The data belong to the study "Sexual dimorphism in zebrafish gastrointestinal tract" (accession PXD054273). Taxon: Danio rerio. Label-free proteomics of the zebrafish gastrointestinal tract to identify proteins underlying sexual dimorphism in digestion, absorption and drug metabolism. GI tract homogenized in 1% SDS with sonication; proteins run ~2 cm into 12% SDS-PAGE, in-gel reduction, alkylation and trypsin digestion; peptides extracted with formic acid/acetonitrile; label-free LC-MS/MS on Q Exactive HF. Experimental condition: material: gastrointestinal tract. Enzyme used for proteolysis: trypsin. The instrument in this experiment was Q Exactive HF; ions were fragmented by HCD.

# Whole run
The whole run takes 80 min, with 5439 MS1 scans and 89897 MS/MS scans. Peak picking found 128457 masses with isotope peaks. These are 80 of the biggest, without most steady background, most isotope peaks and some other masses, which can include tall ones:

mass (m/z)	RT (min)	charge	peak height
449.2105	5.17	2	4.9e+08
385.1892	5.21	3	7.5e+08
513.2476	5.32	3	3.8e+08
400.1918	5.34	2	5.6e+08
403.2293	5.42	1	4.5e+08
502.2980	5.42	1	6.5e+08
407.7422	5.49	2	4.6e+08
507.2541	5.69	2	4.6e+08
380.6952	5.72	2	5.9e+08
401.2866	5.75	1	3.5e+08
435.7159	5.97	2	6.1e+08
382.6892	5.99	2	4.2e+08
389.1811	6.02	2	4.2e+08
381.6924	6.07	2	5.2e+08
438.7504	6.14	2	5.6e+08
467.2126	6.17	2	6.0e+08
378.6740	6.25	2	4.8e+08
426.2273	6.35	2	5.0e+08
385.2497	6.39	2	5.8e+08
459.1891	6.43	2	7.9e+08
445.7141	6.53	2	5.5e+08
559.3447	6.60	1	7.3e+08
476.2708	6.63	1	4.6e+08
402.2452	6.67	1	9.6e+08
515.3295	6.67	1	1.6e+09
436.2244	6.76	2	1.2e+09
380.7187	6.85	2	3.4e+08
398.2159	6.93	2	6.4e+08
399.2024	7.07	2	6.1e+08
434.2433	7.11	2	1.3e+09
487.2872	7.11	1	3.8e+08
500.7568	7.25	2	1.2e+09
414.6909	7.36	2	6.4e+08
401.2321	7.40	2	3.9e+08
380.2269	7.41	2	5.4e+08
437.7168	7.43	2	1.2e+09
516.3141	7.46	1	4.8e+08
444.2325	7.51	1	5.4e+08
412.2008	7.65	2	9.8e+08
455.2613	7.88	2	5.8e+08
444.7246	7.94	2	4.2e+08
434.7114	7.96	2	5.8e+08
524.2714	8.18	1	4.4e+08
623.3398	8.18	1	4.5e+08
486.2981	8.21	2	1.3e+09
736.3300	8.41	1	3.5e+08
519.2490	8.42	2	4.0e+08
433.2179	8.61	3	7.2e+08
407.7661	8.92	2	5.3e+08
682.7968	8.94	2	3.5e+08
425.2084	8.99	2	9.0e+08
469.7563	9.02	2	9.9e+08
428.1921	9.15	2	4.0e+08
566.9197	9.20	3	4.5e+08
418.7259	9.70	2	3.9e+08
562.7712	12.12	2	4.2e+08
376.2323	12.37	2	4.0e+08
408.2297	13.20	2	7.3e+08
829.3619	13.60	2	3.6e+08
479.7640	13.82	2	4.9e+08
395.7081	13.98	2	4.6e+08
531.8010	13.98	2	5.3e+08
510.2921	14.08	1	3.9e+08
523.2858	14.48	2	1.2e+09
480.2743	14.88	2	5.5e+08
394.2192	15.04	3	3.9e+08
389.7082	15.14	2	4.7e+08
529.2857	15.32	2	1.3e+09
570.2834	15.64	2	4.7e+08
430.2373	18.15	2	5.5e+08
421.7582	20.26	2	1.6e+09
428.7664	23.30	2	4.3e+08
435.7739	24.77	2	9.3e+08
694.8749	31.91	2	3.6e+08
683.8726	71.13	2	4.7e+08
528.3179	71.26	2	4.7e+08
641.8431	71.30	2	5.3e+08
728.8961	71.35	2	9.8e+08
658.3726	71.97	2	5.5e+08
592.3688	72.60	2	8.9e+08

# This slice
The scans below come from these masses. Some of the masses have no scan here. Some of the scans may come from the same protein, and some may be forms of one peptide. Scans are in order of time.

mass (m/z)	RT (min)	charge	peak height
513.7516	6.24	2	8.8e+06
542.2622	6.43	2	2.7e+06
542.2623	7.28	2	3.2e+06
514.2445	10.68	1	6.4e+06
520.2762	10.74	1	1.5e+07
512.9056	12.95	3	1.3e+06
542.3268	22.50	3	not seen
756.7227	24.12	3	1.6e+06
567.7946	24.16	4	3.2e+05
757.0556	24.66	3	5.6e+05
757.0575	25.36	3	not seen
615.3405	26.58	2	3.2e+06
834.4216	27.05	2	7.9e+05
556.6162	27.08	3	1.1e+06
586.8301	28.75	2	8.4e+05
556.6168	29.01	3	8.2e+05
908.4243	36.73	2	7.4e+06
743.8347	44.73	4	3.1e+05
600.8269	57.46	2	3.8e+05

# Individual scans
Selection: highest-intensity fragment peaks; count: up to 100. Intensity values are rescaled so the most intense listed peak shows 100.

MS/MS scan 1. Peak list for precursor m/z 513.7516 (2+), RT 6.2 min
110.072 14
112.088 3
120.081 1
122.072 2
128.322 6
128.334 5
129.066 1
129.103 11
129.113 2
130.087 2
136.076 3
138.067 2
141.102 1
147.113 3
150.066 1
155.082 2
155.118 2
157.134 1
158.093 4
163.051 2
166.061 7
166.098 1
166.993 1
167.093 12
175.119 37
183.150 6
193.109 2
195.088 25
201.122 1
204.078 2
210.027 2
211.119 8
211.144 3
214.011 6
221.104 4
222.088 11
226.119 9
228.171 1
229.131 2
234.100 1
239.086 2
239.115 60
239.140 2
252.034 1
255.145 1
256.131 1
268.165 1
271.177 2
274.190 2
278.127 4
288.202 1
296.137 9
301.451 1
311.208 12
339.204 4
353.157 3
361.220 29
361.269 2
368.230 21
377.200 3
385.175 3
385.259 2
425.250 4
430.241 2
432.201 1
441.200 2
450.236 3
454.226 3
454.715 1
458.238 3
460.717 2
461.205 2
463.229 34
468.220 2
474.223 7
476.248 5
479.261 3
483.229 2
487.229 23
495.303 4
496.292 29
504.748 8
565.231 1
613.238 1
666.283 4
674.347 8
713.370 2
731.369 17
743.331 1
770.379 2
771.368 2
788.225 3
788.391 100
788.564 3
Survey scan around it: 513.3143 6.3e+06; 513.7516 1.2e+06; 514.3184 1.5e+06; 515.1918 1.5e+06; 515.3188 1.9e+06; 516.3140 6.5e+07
Assignment: THGGPTDSVR (prob. 99%)
Fragment annotation: 110.072 -> immonium H | 112.088 -> immonium R-17 | 129.113 -> immonium R | 155.082 -> GP internal | 158.093 -> y1-17 | 167.093 -> HG-28 internal | 175.119 -> y1 | 195.088 -> HG internal | 211.119 -> a2 | 221.104 -> b2-18 | 239.115 -> b2 | 256.131 -> GPT internal | 274.190 -> y2 | 278.127 -> b3-18 | 296.137 -> b3 | 353.157 -> b4 | 361.220 -> y3 | 432.201 -> b5-18 | 454.226 -> y9-18^2+ | 454.715 -> y9-17^2+ | 458.238 -> y4-18 | 463.229 -> y9^2+ | 476.248 -> y4 | 504.748 -> precursor-18^2+ | 666.283 -> b7 | 674.347 -> y6 | 731.369 -> y7 | 770.379 -> y8-18 | 771.368 -> y8-17 | 788.391 -> y8

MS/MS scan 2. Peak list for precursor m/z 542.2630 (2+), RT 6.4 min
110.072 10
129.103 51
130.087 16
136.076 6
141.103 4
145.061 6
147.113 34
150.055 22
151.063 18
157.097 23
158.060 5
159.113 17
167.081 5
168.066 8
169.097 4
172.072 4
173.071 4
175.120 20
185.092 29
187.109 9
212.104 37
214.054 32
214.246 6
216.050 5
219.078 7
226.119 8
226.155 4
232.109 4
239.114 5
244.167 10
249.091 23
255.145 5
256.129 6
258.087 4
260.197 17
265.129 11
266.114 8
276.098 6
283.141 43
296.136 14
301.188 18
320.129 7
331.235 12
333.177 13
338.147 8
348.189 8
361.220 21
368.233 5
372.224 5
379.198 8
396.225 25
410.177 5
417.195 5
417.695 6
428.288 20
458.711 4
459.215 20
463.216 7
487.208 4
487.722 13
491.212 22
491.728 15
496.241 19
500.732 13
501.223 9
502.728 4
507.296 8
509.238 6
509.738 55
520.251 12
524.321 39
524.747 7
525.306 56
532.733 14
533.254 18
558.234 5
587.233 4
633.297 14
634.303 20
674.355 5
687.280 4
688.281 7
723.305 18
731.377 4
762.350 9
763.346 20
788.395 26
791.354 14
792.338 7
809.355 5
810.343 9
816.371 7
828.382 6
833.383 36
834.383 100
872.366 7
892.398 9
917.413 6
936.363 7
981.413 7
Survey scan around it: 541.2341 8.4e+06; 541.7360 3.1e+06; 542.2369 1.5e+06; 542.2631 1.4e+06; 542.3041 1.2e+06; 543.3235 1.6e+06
Assignment: TH(+57.02)GGPTDSVR (prob. 35%)
Fragment annotation: 110.072 -> immonium H | 175.120 -> y1 | 296.136 -> b2 | 361.220 -> y3 | 410.177 -> b4 | 459.215 -> y4-17 | 533.254 -> precursor-18^2+ | 674.355 -> y6 | 723.305 -> b7 | 731.377 -> y7 | 788.395 -> y8 | 792.338 -> b8-18 | 810.343 -> b8

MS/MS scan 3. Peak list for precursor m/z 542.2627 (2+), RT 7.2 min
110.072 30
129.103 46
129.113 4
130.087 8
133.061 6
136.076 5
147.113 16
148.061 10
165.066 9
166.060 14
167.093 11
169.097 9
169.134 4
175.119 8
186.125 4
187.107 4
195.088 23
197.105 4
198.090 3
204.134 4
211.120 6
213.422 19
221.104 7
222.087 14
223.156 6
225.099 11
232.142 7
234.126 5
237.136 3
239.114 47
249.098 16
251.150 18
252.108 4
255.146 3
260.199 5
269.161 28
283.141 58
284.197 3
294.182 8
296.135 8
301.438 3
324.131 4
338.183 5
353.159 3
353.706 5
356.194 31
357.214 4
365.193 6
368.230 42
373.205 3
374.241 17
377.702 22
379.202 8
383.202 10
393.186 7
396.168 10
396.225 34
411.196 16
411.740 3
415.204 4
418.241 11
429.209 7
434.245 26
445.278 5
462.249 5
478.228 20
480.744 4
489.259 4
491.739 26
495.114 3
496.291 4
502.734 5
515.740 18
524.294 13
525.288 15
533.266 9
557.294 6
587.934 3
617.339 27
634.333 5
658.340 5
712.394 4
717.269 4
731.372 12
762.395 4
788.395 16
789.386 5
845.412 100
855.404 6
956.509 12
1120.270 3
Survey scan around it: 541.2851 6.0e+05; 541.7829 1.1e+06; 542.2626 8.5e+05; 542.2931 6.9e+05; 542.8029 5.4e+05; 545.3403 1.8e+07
Assignment: THGGPTD(+57.02)SVR (prob. 25%)
Fragment annotation: 110.072 -> immonium H | 129.113 -> immonium R | 175.119 -> y1 | 211.120 -> a2 | 221.104 -> b2-18 | 239.114 -> b2 | 252.108 -> HGG internal | 296.135 -> b3 | 353.159 -> b4 | 491.739 -> y9^2+ | 533.266 -> y4 | 731.372 -> y6 | 788.395 -> y7 | 845.412 -> y8

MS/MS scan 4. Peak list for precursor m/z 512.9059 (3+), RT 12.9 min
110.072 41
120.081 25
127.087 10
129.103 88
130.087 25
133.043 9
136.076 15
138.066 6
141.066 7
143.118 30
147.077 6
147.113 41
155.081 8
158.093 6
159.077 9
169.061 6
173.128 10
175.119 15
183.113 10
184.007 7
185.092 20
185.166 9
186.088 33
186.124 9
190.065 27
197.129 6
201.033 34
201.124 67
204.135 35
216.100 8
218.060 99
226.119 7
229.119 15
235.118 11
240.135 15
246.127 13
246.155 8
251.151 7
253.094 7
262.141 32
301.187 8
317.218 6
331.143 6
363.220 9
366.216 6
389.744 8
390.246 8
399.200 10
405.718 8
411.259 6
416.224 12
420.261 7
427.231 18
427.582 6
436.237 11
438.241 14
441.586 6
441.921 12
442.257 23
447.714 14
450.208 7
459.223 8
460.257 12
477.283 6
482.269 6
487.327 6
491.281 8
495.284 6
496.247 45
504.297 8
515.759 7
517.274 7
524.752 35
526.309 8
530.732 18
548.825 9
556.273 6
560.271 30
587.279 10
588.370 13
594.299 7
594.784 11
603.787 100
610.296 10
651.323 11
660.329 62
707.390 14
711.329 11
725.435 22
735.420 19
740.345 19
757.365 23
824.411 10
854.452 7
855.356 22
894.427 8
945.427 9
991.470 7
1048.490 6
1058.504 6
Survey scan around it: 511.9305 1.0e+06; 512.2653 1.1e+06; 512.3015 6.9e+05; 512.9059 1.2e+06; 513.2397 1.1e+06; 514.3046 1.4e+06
Assignment: GC(+57.02)ISAGPHFNPHDK (prob. 99%)
Fragment annotation: 110.072 -> immonium H | 120.081 -> immonium F | 127.087 -> GP-28 internal | 129.103 -> y1-18 | 130.087 -> y1-17 | 133.043 -> immonium C(cam) | 141.066 -> SA-18 internal | 147.113 -> y1 | 155.081 -> GP internal | 159.077 -> SA internal | 173.128 -> IS-28 internal | 183.113 -> IS-18 internal | 190.065 -> a2 | 201.124 -> IS internal | 216.100 -> SAG internal | 218.060 -> b2 | 226.119 -> AGP internal | 235.118 -> PH internal | 253.094 -> HD internal | 262.141 -> y2 | 331.143 -> b3 | 399.200 -> y3 | 447.714 -> y7^2+ | 496.247 -> y4 | 524.752 -> y9^2+ | 560.271 -> y10^2+ | 594.784 -> y11-18^2+ | 603.787 -> y11^2+ | 610.296 -> y5 | 651.323 -> y12-18^2+ | 660.329 -> y12^2+ | 740.345 -> y13^2+ | 757.365 -> y6 | 894.427 -> y7 | 991.470 -> y8 | 1048.490 -> y9

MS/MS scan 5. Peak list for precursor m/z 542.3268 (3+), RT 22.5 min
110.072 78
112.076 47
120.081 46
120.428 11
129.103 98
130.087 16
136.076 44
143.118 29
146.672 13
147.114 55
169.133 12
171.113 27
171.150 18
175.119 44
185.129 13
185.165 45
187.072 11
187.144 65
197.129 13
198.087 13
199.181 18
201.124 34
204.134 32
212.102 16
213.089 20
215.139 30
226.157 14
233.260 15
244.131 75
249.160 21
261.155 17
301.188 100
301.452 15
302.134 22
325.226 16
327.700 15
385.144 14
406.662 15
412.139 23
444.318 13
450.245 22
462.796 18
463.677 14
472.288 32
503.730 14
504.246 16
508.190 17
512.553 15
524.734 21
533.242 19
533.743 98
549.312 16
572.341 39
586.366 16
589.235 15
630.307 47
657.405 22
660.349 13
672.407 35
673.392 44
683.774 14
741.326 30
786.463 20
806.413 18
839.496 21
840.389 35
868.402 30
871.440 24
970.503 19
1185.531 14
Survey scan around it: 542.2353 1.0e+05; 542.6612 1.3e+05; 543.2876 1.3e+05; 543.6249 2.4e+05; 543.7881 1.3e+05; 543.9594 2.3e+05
Assignment: KPVKVTGEITGLTPGK (prob. 95%)
Fragment annotation: 129.103 -> y1-18 | 130.087 -> y1-17 | 147.114 -> y1 | 204.134 -> y2 | 226.157 -> b2 | 249.160 -> y5-18^2+ | 301.188 -> y3 | 325.226 -> b3 | 572.341 -> y6 | 673.392 -> y7 | 786.463 -> y8 | 839.496 -> b8

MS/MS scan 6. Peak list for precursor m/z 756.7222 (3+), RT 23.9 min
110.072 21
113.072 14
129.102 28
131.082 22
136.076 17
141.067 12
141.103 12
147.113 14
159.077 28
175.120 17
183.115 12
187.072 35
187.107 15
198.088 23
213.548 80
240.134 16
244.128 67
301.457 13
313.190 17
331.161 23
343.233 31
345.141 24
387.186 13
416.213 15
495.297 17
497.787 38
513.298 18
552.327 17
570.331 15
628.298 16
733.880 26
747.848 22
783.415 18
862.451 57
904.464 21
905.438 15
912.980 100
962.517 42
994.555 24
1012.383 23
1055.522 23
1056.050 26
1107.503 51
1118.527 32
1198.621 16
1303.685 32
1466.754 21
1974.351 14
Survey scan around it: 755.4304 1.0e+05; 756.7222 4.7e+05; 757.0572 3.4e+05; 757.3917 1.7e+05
Assignment: GTGEVTGTVYFNQEGEKKPVK (prob. 90%)
Fragment annotation: 129.102 -> y1-18 | 131.082 -> a2 | 136.076 -> immonium Y | 141.067 -> b2-18 | 147.113 -> y1 | 159.077 -> b2 | 198.088 -> b3-18 | 343.233 -> y3 | 345.141 -> b4 | 387.186 -> TGEV internal | 733.880 -> y12^2+ | 783.415 -> y13^2+ | 862.451 -> y15^2+ | 904.464 -> y16-17^2+ | 912.980 -> y16^2+ | 962.517 -> y17^2+ | 1303.685 -> y11 | 1466.754 -> y12

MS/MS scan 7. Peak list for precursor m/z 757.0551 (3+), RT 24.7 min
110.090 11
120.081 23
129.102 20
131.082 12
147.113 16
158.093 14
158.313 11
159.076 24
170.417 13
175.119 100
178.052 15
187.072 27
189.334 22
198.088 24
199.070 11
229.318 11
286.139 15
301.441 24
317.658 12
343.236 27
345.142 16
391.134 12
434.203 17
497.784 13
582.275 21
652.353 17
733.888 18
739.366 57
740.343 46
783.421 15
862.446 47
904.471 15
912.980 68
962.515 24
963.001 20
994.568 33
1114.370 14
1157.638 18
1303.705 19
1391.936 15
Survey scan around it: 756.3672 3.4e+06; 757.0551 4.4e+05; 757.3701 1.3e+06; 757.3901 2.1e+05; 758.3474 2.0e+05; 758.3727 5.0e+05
Assignment: GTGEVTGTVYFNQEGEKKPVK with an M+1 precursor (prob. 90%)
Fragment annotation: 120.081 -> immonium F | 129.102 -> y1-18 | 131.082 -> a2 | 147.113 -> y1 | 159.076 -> b2 | 198.088 -> b3-18 | 286.139 -> GEV internal | 343.236 -> y3 | 345.142 -> b4 | 652.353 -> y11^2+ | 733.888 -> y12^2+ | 783.421 -> y13^2+ | 904.471 -> y16-17^2+ | 912.980 -> y16^2+ | 962.515 -> y17^2+ | 1303.705 -> y11

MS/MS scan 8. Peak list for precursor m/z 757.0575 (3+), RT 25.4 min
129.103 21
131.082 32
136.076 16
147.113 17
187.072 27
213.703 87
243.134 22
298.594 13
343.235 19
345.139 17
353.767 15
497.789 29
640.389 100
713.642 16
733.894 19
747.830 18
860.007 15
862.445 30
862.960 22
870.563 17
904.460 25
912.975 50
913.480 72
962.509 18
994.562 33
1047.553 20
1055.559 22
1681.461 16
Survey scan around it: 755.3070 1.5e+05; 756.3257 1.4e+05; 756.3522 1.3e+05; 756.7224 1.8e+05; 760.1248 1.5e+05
Assignment: GTGEVTGTVYFNQEGEKKPVK with an M+1 precursor (prob. 90%)
Fragment annotation: 129.103 -> y1-18 | 131.082 -> a2 | 136.076 -> immonium Y | 147.113 -> y1 | 343.235 -> y3 | 345.139 -> b4 | 733.894 -> y12^2+ | 862.445 -> y15^2+ | 904.460 -> y16-17^2+ | 912.975 -> y16^2+ | 913.480 -> y16^2+ M+1 | 962.509 -> y17^2+ | 1055.559 -> y19^2+

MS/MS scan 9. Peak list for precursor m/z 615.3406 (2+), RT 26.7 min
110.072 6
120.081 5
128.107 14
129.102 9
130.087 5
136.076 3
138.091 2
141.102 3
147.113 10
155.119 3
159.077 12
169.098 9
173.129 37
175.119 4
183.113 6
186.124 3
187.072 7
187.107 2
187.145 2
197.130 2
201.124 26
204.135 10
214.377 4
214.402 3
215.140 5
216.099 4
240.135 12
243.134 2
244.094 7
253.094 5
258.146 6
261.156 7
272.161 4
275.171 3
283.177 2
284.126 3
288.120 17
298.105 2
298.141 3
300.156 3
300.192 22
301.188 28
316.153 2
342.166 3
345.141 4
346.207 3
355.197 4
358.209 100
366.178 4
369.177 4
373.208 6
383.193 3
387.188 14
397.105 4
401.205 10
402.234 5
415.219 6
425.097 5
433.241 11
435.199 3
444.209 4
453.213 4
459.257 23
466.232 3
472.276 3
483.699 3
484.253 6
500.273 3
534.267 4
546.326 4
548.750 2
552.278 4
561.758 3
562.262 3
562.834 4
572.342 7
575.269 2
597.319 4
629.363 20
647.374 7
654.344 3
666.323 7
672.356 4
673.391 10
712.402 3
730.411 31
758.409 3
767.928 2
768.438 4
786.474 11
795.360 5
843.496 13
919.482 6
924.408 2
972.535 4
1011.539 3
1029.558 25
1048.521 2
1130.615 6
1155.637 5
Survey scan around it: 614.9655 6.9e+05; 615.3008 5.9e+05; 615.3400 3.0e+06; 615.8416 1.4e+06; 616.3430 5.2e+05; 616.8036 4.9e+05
Assignment: no confident match

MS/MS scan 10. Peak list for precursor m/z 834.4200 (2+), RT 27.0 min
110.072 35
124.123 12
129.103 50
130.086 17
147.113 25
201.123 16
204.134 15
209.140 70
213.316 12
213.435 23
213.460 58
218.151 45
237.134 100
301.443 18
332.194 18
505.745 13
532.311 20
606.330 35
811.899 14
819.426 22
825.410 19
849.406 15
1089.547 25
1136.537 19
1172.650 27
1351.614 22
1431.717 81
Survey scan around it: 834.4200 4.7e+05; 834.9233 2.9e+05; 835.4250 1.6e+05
Assignment: HVGD(+57.02)LGNVTADASGVAK (prob. 35%)
Fragment annotation: 110.072 -> immonium H | 129.103 -> y1-18 | 130.086 -> y1-17 | 147.113 -> y1 | 201.123 -> y2-17 | 209.140 -> a2 | 218.151 -> y2 | 237.134 -> b2 | 532.311 -> y6 | 819.426 -> y9 | 825.410 -> precursor-18^2+ | 849.406 -> b8 | 1089.547 -> y12 | 1136.537 -> b11 | 1351.614 -> b14 | 1431.717 -> y15

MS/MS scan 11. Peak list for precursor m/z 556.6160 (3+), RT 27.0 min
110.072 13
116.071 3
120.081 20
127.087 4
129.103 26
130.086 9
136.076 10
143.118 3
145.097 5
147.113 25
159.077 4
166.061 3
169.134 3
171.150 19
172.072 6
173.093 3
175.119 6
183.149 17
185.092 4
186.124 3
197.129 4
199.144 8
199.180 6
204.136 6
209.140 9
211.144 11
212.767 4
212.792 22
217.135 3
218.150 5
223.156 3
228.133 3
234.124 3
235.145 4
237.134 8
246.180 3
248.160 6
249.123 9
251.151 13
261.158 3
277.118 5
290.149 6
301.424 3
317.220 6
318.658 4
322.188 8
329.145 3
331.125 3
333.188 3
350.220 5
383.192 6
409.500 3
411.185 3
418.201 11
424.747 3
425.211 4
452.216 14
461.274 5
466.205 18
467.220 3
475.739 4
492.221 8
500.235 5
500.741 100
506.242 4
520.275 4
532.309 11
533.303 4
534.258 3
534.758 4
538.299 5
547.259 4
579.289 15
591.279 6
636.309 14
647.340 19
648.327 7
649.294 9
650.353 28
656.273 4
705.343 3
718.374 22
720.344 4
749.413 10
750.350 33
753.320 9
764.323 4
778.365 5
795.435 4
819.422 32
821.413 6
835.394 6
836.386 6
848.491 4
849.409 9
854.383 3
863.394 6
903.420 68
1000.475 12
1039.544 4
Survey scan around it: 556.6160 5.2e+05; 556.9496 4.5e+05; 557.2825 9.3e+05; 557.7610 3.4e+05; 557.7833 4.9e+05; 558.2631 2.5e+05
Assignment: HVGD(+57.02)LGNVTADASGVAK (prob. 65%)
Fragment annotation: 110.072 -> immonium H | 129.103 -> y1-18 | 130.086 -> y1-17 | 147.113 -> y1 | 209.140 -> a2 | 218.150 -> y2 | 228.133 -> GVA internal | 237.134 -> b2 | 290.149 -> b5^2+ | 317.220 -> y3 | 318.658 -> b6^2+ | 329.145 -> VGD(+57.02) internal | 331.125 -> DASG internal | 425.211 -> b8^2+ | 461.274 -> y5 | 466.205 -> b4 | 467.220 -> b9-17^2+ | 475.739 -> b9^2+ | 532.309 -> y6 | 579.289 -> b5 | 636.309 -> b6 | 647.340 -> y7 | 718.374 -> y8 | 750.350 -> b7 | 819.422 -> y9

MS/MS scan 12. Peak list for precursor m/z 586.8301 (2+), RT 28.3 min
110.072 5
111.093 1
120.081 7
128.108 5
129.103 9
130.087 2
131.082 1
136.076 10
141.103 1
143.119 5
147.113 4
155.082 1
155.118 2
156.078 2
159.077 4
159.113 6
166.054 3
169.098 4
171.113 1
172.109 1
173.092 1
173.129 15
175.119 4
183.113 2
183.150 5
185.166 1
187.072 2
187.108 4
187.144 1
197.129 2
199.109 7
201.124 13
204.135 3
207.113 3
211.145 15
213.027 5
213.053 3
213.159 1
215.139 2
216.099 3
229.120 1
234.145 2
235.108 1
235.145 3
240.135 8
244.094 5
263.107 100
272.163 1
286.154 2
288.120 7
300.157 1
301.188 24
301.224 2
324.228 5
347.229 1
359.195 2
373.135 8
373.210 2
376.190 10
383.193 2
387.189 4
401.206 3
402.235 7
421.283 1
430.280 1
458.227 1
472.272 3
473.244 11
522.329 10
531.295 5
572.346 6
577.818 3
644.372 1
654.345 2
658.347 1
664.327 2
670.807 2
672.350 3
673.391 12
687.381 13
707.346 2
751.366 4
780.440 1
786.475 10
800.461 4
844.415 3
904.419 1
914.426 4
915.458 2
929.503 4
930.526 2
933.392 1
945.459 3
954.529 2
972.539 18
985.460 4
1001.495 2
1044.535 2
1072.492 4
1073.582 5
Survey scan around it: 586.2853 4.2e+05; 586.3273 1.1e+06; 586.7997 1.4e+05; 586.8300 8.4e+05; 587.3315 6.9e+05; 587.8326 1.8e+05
Against scan 5, the neutral mass is about 452.31 Da lighter. Shared peaks include that scan's y1, y2, y3, y6, y7 and y8. Moved by the same mass: scan 5's b8 to 387.189 (b4 here).
Assignment: VTGEITGLTPGK (prob. 99%)
Fragment annotation: 129.103 -> y1-18 | 130.087 -> y1-17 | 147.113 -> y1 | 173.129 -> a2 | 183.113 -> b2-18 | 187.108 -> y2-17 | 201.124 -> b2 | 204.135 -> y2 | 240.135 -> b3-18 | 272.163 -> ITG internal | 288.120 -> TGE internal | 300.157 -> GEI internal | 301.188 -> y3 | 359.195 -> a4 | 373.210 -> TGLT internal | 387.189 -> b4 | 401.206 -> TGEI internal | 402.235 -> y4 | 572.346 -> y6 | 658.347 -> b7 | 673.391 -> y7 | 786.475 -> y8 | 954.529 -> y10-18 | 972.539 -> y10 | 1073.582 -> y11

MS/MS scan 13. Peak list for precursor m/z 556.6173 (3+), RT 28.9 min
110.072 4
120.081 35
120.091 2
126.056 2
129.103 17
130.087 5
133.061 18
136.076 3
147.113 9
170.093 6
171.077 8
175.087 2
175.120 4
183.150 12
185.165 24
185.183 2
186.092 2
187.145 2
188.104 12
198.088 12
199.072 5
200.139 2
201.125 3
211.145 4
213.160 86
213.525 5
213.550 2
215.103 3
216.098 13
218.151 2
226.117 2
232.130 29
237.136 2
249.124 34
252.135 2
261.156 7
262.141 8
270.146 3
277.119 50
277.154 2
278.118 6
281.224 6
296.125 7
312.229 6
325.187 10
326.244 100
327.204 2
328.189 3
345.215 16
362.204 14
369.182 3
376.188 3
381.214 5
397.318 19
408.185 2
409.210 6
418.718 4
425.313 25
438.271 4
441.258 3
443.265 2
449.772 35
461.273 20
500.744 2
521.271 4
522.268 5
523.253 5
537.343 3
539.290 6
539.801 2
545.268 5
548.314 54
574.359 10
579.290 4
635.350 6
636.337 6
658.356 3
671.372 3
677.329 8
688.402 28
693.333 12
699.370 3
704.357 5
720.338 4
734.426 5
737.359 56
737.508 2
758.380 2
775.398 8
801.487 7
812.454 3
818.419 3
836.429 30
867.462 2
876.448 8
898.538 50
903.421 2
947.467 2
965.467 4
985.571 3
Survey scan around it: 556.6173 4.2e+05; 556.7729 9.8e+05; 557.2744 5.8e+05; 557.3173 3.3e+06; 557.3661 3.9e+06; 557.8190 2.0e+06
Assignment: HVGDLGNVTAD(+57.02)ASGVAK (prob. 40%)
Fragment annotation: 110.072 -> immonium H | 129.103 -> y1-18 | 130.087 -> y1-17 | 147.113 -> y1 | 200.139 -> y2-18 | 201.125 -> y2-17 | 218.151 -> y2 | 237.136 -> b2 | 443.265 -> y5-18 | 461.273 -> y5 | 522.268 -> b5 | 579.290 -> b6 | 693.333 -> b7 | 704.357 -> y7 | 775.398 -> y8 | 876.448 -> y9 | 947.467 -> b10-17

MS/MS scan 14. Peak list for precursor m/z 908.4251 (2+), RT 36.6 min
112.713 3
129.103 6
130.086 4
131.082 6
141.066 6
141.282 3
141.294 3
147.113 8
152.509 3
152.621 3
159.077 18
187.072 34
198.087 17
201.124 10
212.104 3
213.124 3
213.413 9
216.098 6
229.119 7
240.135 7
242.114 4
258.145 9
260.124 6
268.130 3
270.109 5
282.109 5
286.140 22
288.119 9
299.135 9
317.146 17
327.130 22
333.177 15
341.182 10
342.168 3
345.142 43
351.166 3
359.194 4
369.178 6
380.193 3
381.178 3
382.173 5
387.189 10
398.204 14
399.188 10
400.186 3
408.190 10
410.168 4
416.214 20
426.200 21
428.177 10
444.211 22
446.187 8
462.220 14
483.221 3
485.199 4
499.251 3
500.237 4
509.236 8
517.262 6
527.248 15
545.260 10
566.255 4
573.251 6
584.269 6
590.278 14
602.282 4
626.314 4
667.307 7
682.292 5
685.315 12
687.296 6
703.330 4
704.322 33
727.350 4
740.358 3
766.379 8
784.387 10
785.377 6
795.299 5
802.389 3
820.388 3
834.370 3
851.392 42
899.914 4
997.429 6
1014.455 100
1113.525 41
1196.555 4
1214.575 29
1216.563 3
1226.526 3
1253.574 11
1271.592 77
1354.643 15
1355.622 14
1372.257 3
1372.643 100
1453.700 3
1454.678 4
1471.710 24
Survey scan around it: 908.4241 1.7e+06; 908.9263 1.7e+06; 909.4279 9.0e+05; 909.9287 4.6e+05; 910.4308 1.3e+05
Against scan 6, this peptide measures about 452.31 Da lighter. Recurring here: that scan's b2, b4 and y1. Shifted by that mass: that scan's y11 to 851.392 (y7 here), y12 to 1014.455 (y8 here).
Assignment: GTGEVTGTVYFNQEGEK (prob. 99%)
Fragment annotation: 129.103 -> y1-18 | 130.086 -> y1-17 | 131.082 -> a2 | 141.066 -> b2-18 | 147.113 -> y1 | 159.077 -> b2 | 187.072 -> GE internal | 198.087 -> b3-18 | 201.124 -> VT internal | 216.098 -> b3 | 229.119 -> EV internal | 242.114 -> TGT-18 internal | 258.145 -> y2-18 | 260.124 -> TGT internal | 268.130 -> GEV-18 internal | 270.109 -> TGE-18 internal | 286.140 -> GEV internal | 288.119 -> TGE internal | 317.146 -> a4 | 327.130 -> b4-18 | 333.177 -> y3 | 345.142 -> b4 | 359.194 -> VTGT internal | 387.189 -> TGEV internal | 416.214 -> a5 | 426.200 -> b5-18 | 444.211 -> b5 | 462.220 -> y4 | 517.262 -> a6 | 527.248 -> b6-18 | 545.260 -> b6 | 573.251 -> y5-17 | 584.269 -> b7-18 | 590.278 -> y5 | 602.282 -> b7 | 685.315 -> b8-18 | 687.296 -> y6-17 | 703.330 -> b8 | 704.322 -> y6 | 727.350 -> y13-18^2+ | 784.387 -> b9-18 | 802.389 -> b9 | 820.388 -> y15-18^2+ | 834.370 -> y7-17 | 851.392 -> y7 | 899.914 -> precursor-17^2+ | 997.429 -> y8-17 | 1014.455 -> y8 | 1113.525 -> y9 | 1196.555 -> y10-18 | 1214.575 -> y10 | 1253.574 -> y11-18 | 1271.592 -> y11 | 1355.622 -> y12-17 | 1372.643 -> y12 | 1453.700 -> y13-18 | 1454.678 -> y13-17 | 1471.710 -> y13

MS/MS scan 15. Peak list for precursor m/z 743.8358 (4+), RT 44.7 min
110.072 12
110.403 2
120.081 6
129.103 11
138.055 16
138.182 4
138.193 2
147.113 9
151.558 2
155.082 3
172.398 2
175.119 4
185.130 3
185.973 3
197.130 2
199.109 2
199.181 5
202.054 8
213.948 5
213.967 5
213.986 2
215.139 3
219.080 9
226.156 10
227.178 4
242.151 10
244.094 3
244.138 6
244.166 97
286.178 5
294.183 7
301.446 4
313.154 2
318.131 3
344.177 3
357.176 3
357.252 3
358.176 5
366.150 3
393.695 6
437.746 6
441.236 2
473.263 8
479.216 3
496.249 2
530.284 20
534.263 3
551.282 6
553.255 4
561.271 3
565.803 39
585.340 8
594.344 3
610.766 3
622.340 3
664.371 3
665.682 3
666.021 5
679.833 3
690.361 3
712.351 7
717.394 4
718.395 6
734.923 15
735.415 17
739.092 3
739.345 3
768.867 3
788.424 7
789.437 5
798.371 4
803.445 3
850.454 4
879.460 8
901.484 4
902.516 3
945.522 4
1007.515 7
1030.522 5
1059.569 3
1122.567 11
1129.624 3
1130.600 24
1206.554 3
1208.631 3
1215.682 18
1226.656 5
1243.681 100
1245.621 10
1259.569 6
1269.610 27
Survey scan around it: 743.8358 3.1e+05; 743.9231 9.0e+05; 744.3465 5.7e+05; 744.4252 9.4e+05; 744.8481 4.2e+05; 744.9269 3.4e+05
Assignment: HGFHVHAFGDNTN(+0.98)GC(+57.02)ISAGPHFNPHDK with an M+1 precursor (prob. 30%); alternatively HGFHVHAFGDN(+0.98)TNGC(+57.02)ISAGPHFNPHDK with an M+1 precursor (prob. 30%); alternatively HGFHVHAFGDNTNGC(+57.02)ISAGPHFNPHDK with an M+2 precursor (prob. 10%)
Fragment annotation under the best match: 110.072 -> immonium H | 120.081 -> immonium F | 129.103 -> y1-18 | 147.113 -> y1 | 358.176 -> b6^2+ | 393.695 -> b7^2+ | 479.216 -> b4 | 496.249 -> y4 | 553.255 -> b10^2+

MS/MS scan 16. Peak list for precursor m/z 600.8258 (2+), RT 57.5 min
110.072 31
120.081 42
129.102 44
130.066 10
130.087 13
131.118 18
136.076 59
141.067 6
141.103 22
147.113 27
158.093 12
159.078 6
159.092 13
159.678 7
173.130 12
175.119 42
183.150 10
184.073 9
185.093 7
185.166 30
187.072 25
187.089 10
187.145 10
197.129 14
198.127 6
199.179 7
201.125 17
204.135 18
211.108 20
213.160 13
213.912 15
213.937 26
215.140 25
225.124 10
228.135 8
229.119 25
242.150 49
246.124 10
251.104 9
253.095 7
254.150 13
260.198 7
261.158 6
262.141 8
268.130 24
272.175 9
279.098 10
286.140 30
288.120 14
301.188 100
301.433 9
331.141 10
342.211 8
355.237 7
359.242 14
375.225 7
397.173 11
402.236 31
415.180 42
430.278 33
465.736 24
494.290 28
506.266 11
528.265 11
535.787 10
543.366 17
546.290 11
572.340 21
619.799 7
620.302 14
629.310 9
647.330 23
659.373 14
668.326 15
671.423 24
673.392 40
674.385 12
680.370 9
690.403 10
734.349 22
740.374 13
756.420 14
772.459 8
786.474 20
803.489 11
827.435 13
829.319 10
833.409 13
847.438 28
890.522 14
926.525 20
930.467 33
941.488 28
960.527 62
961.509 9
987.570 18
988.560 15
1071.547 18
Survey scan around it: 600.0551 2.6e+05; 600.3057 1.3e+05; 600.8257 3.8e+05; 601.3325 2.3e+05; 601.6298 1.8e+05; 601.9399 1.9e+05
Compared with scan 12, the neutral mass is about 27.99 Da heavier. Recurring here: scan 12's y1, y2, y3, y4, y6, y7 and y8. Moved by the same mass: that scan's b2 to 229.119, b4 to 415.180.
Assignment: (+27.99)-VTGEITGLTPGK (prob. 85%)
Fragment annotation: 129.102 -> y1-18 | 130.087 -> y1-17 | 147.113 -> y1 | 201.125 -> a2 | 204.135 -> y2 | 211.108 -> b2-18 | 229.119 -> b2 | 268.130 -> b3-18 | 286.140 -> b3 | 288.120 -> TGE internal | 301.188 -> y3 | 397.173 -> b4-18 | 402.236 -> y4 | 415.180 -> b4 | 528.265 -> b5 | 572.340 -> y6 | 629.310 -> b6 | 668.326 -> b7-18 | 673.392 -> y7 | 786.474 -> y8

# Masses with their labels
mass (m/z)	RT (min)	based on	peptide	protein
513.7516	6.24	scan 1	THGGPTDSVR	sod1
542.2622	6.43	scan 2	TH(+57.02)GGPTDSVR (only a guess)	sod1, if the peptide is right
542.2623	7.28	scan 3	THGGPTD(+57.02)SVR (only a guess)	sod1, if the peptide is right
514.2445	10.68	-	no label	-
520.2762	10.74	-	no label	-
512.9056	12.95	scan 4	GC(+57.02)ISAGPHFNPHDK	sod1
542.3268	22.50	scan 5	KPVKVTGEITGLTPGK	sod1
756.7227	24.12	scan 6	GTGEVTGTVYFNQEGEKKPVK	sod1
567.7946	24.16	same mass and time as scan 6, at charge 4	GTGEVTGTVYFNQEGEKKPVK	sod1
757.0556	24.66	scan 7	GTGEVTGTVYFNQEGEKKPVK with an M+1 precursor	sod1
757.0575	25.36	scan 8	GTGEVTGTVYFNQEGEKKPVK with an M+1 precursor	sod1
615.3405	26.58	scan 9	no label	-
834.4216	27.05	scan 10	HVGD(+57.02)LGNVTADASGVAK (only a guess)	sod1, if the peptide is right
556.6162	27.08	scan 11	HVGD(+57.02)LGNVTADASGVAK (uncertain)	sod1, if the peptide is right
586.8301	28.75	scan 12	VTGEITGLTPGK	sod1
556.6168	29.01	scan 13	HVGDLGNVTAD(+57.02)ASGVAK (only a guess)	sod1, if the peptide is right
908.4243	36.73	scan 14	GTGEVTGTVYFNQEGEK	sod1
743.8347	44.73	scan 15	HGFHVHAFGDNTN(+0.98)GC(+57.02)ISAGPHFNPHDK with an M+1 precursor (only a guess)	sod1, if the peptide is right
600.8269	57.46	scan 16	(+27.99)-VTGEITGLTPGK	sod1

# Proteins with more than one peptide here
- Scans 1, 4, 5, 6, 7, 8, 12, 14 and 16: 6 peptides of Superoxide dismutase [Cu-Zn] (sod1, O73872). These scans cover residues 11-43 and 57-80 of its 154 residues. Scans 2, 3, 10, 11, 13 and 15 may belong here too.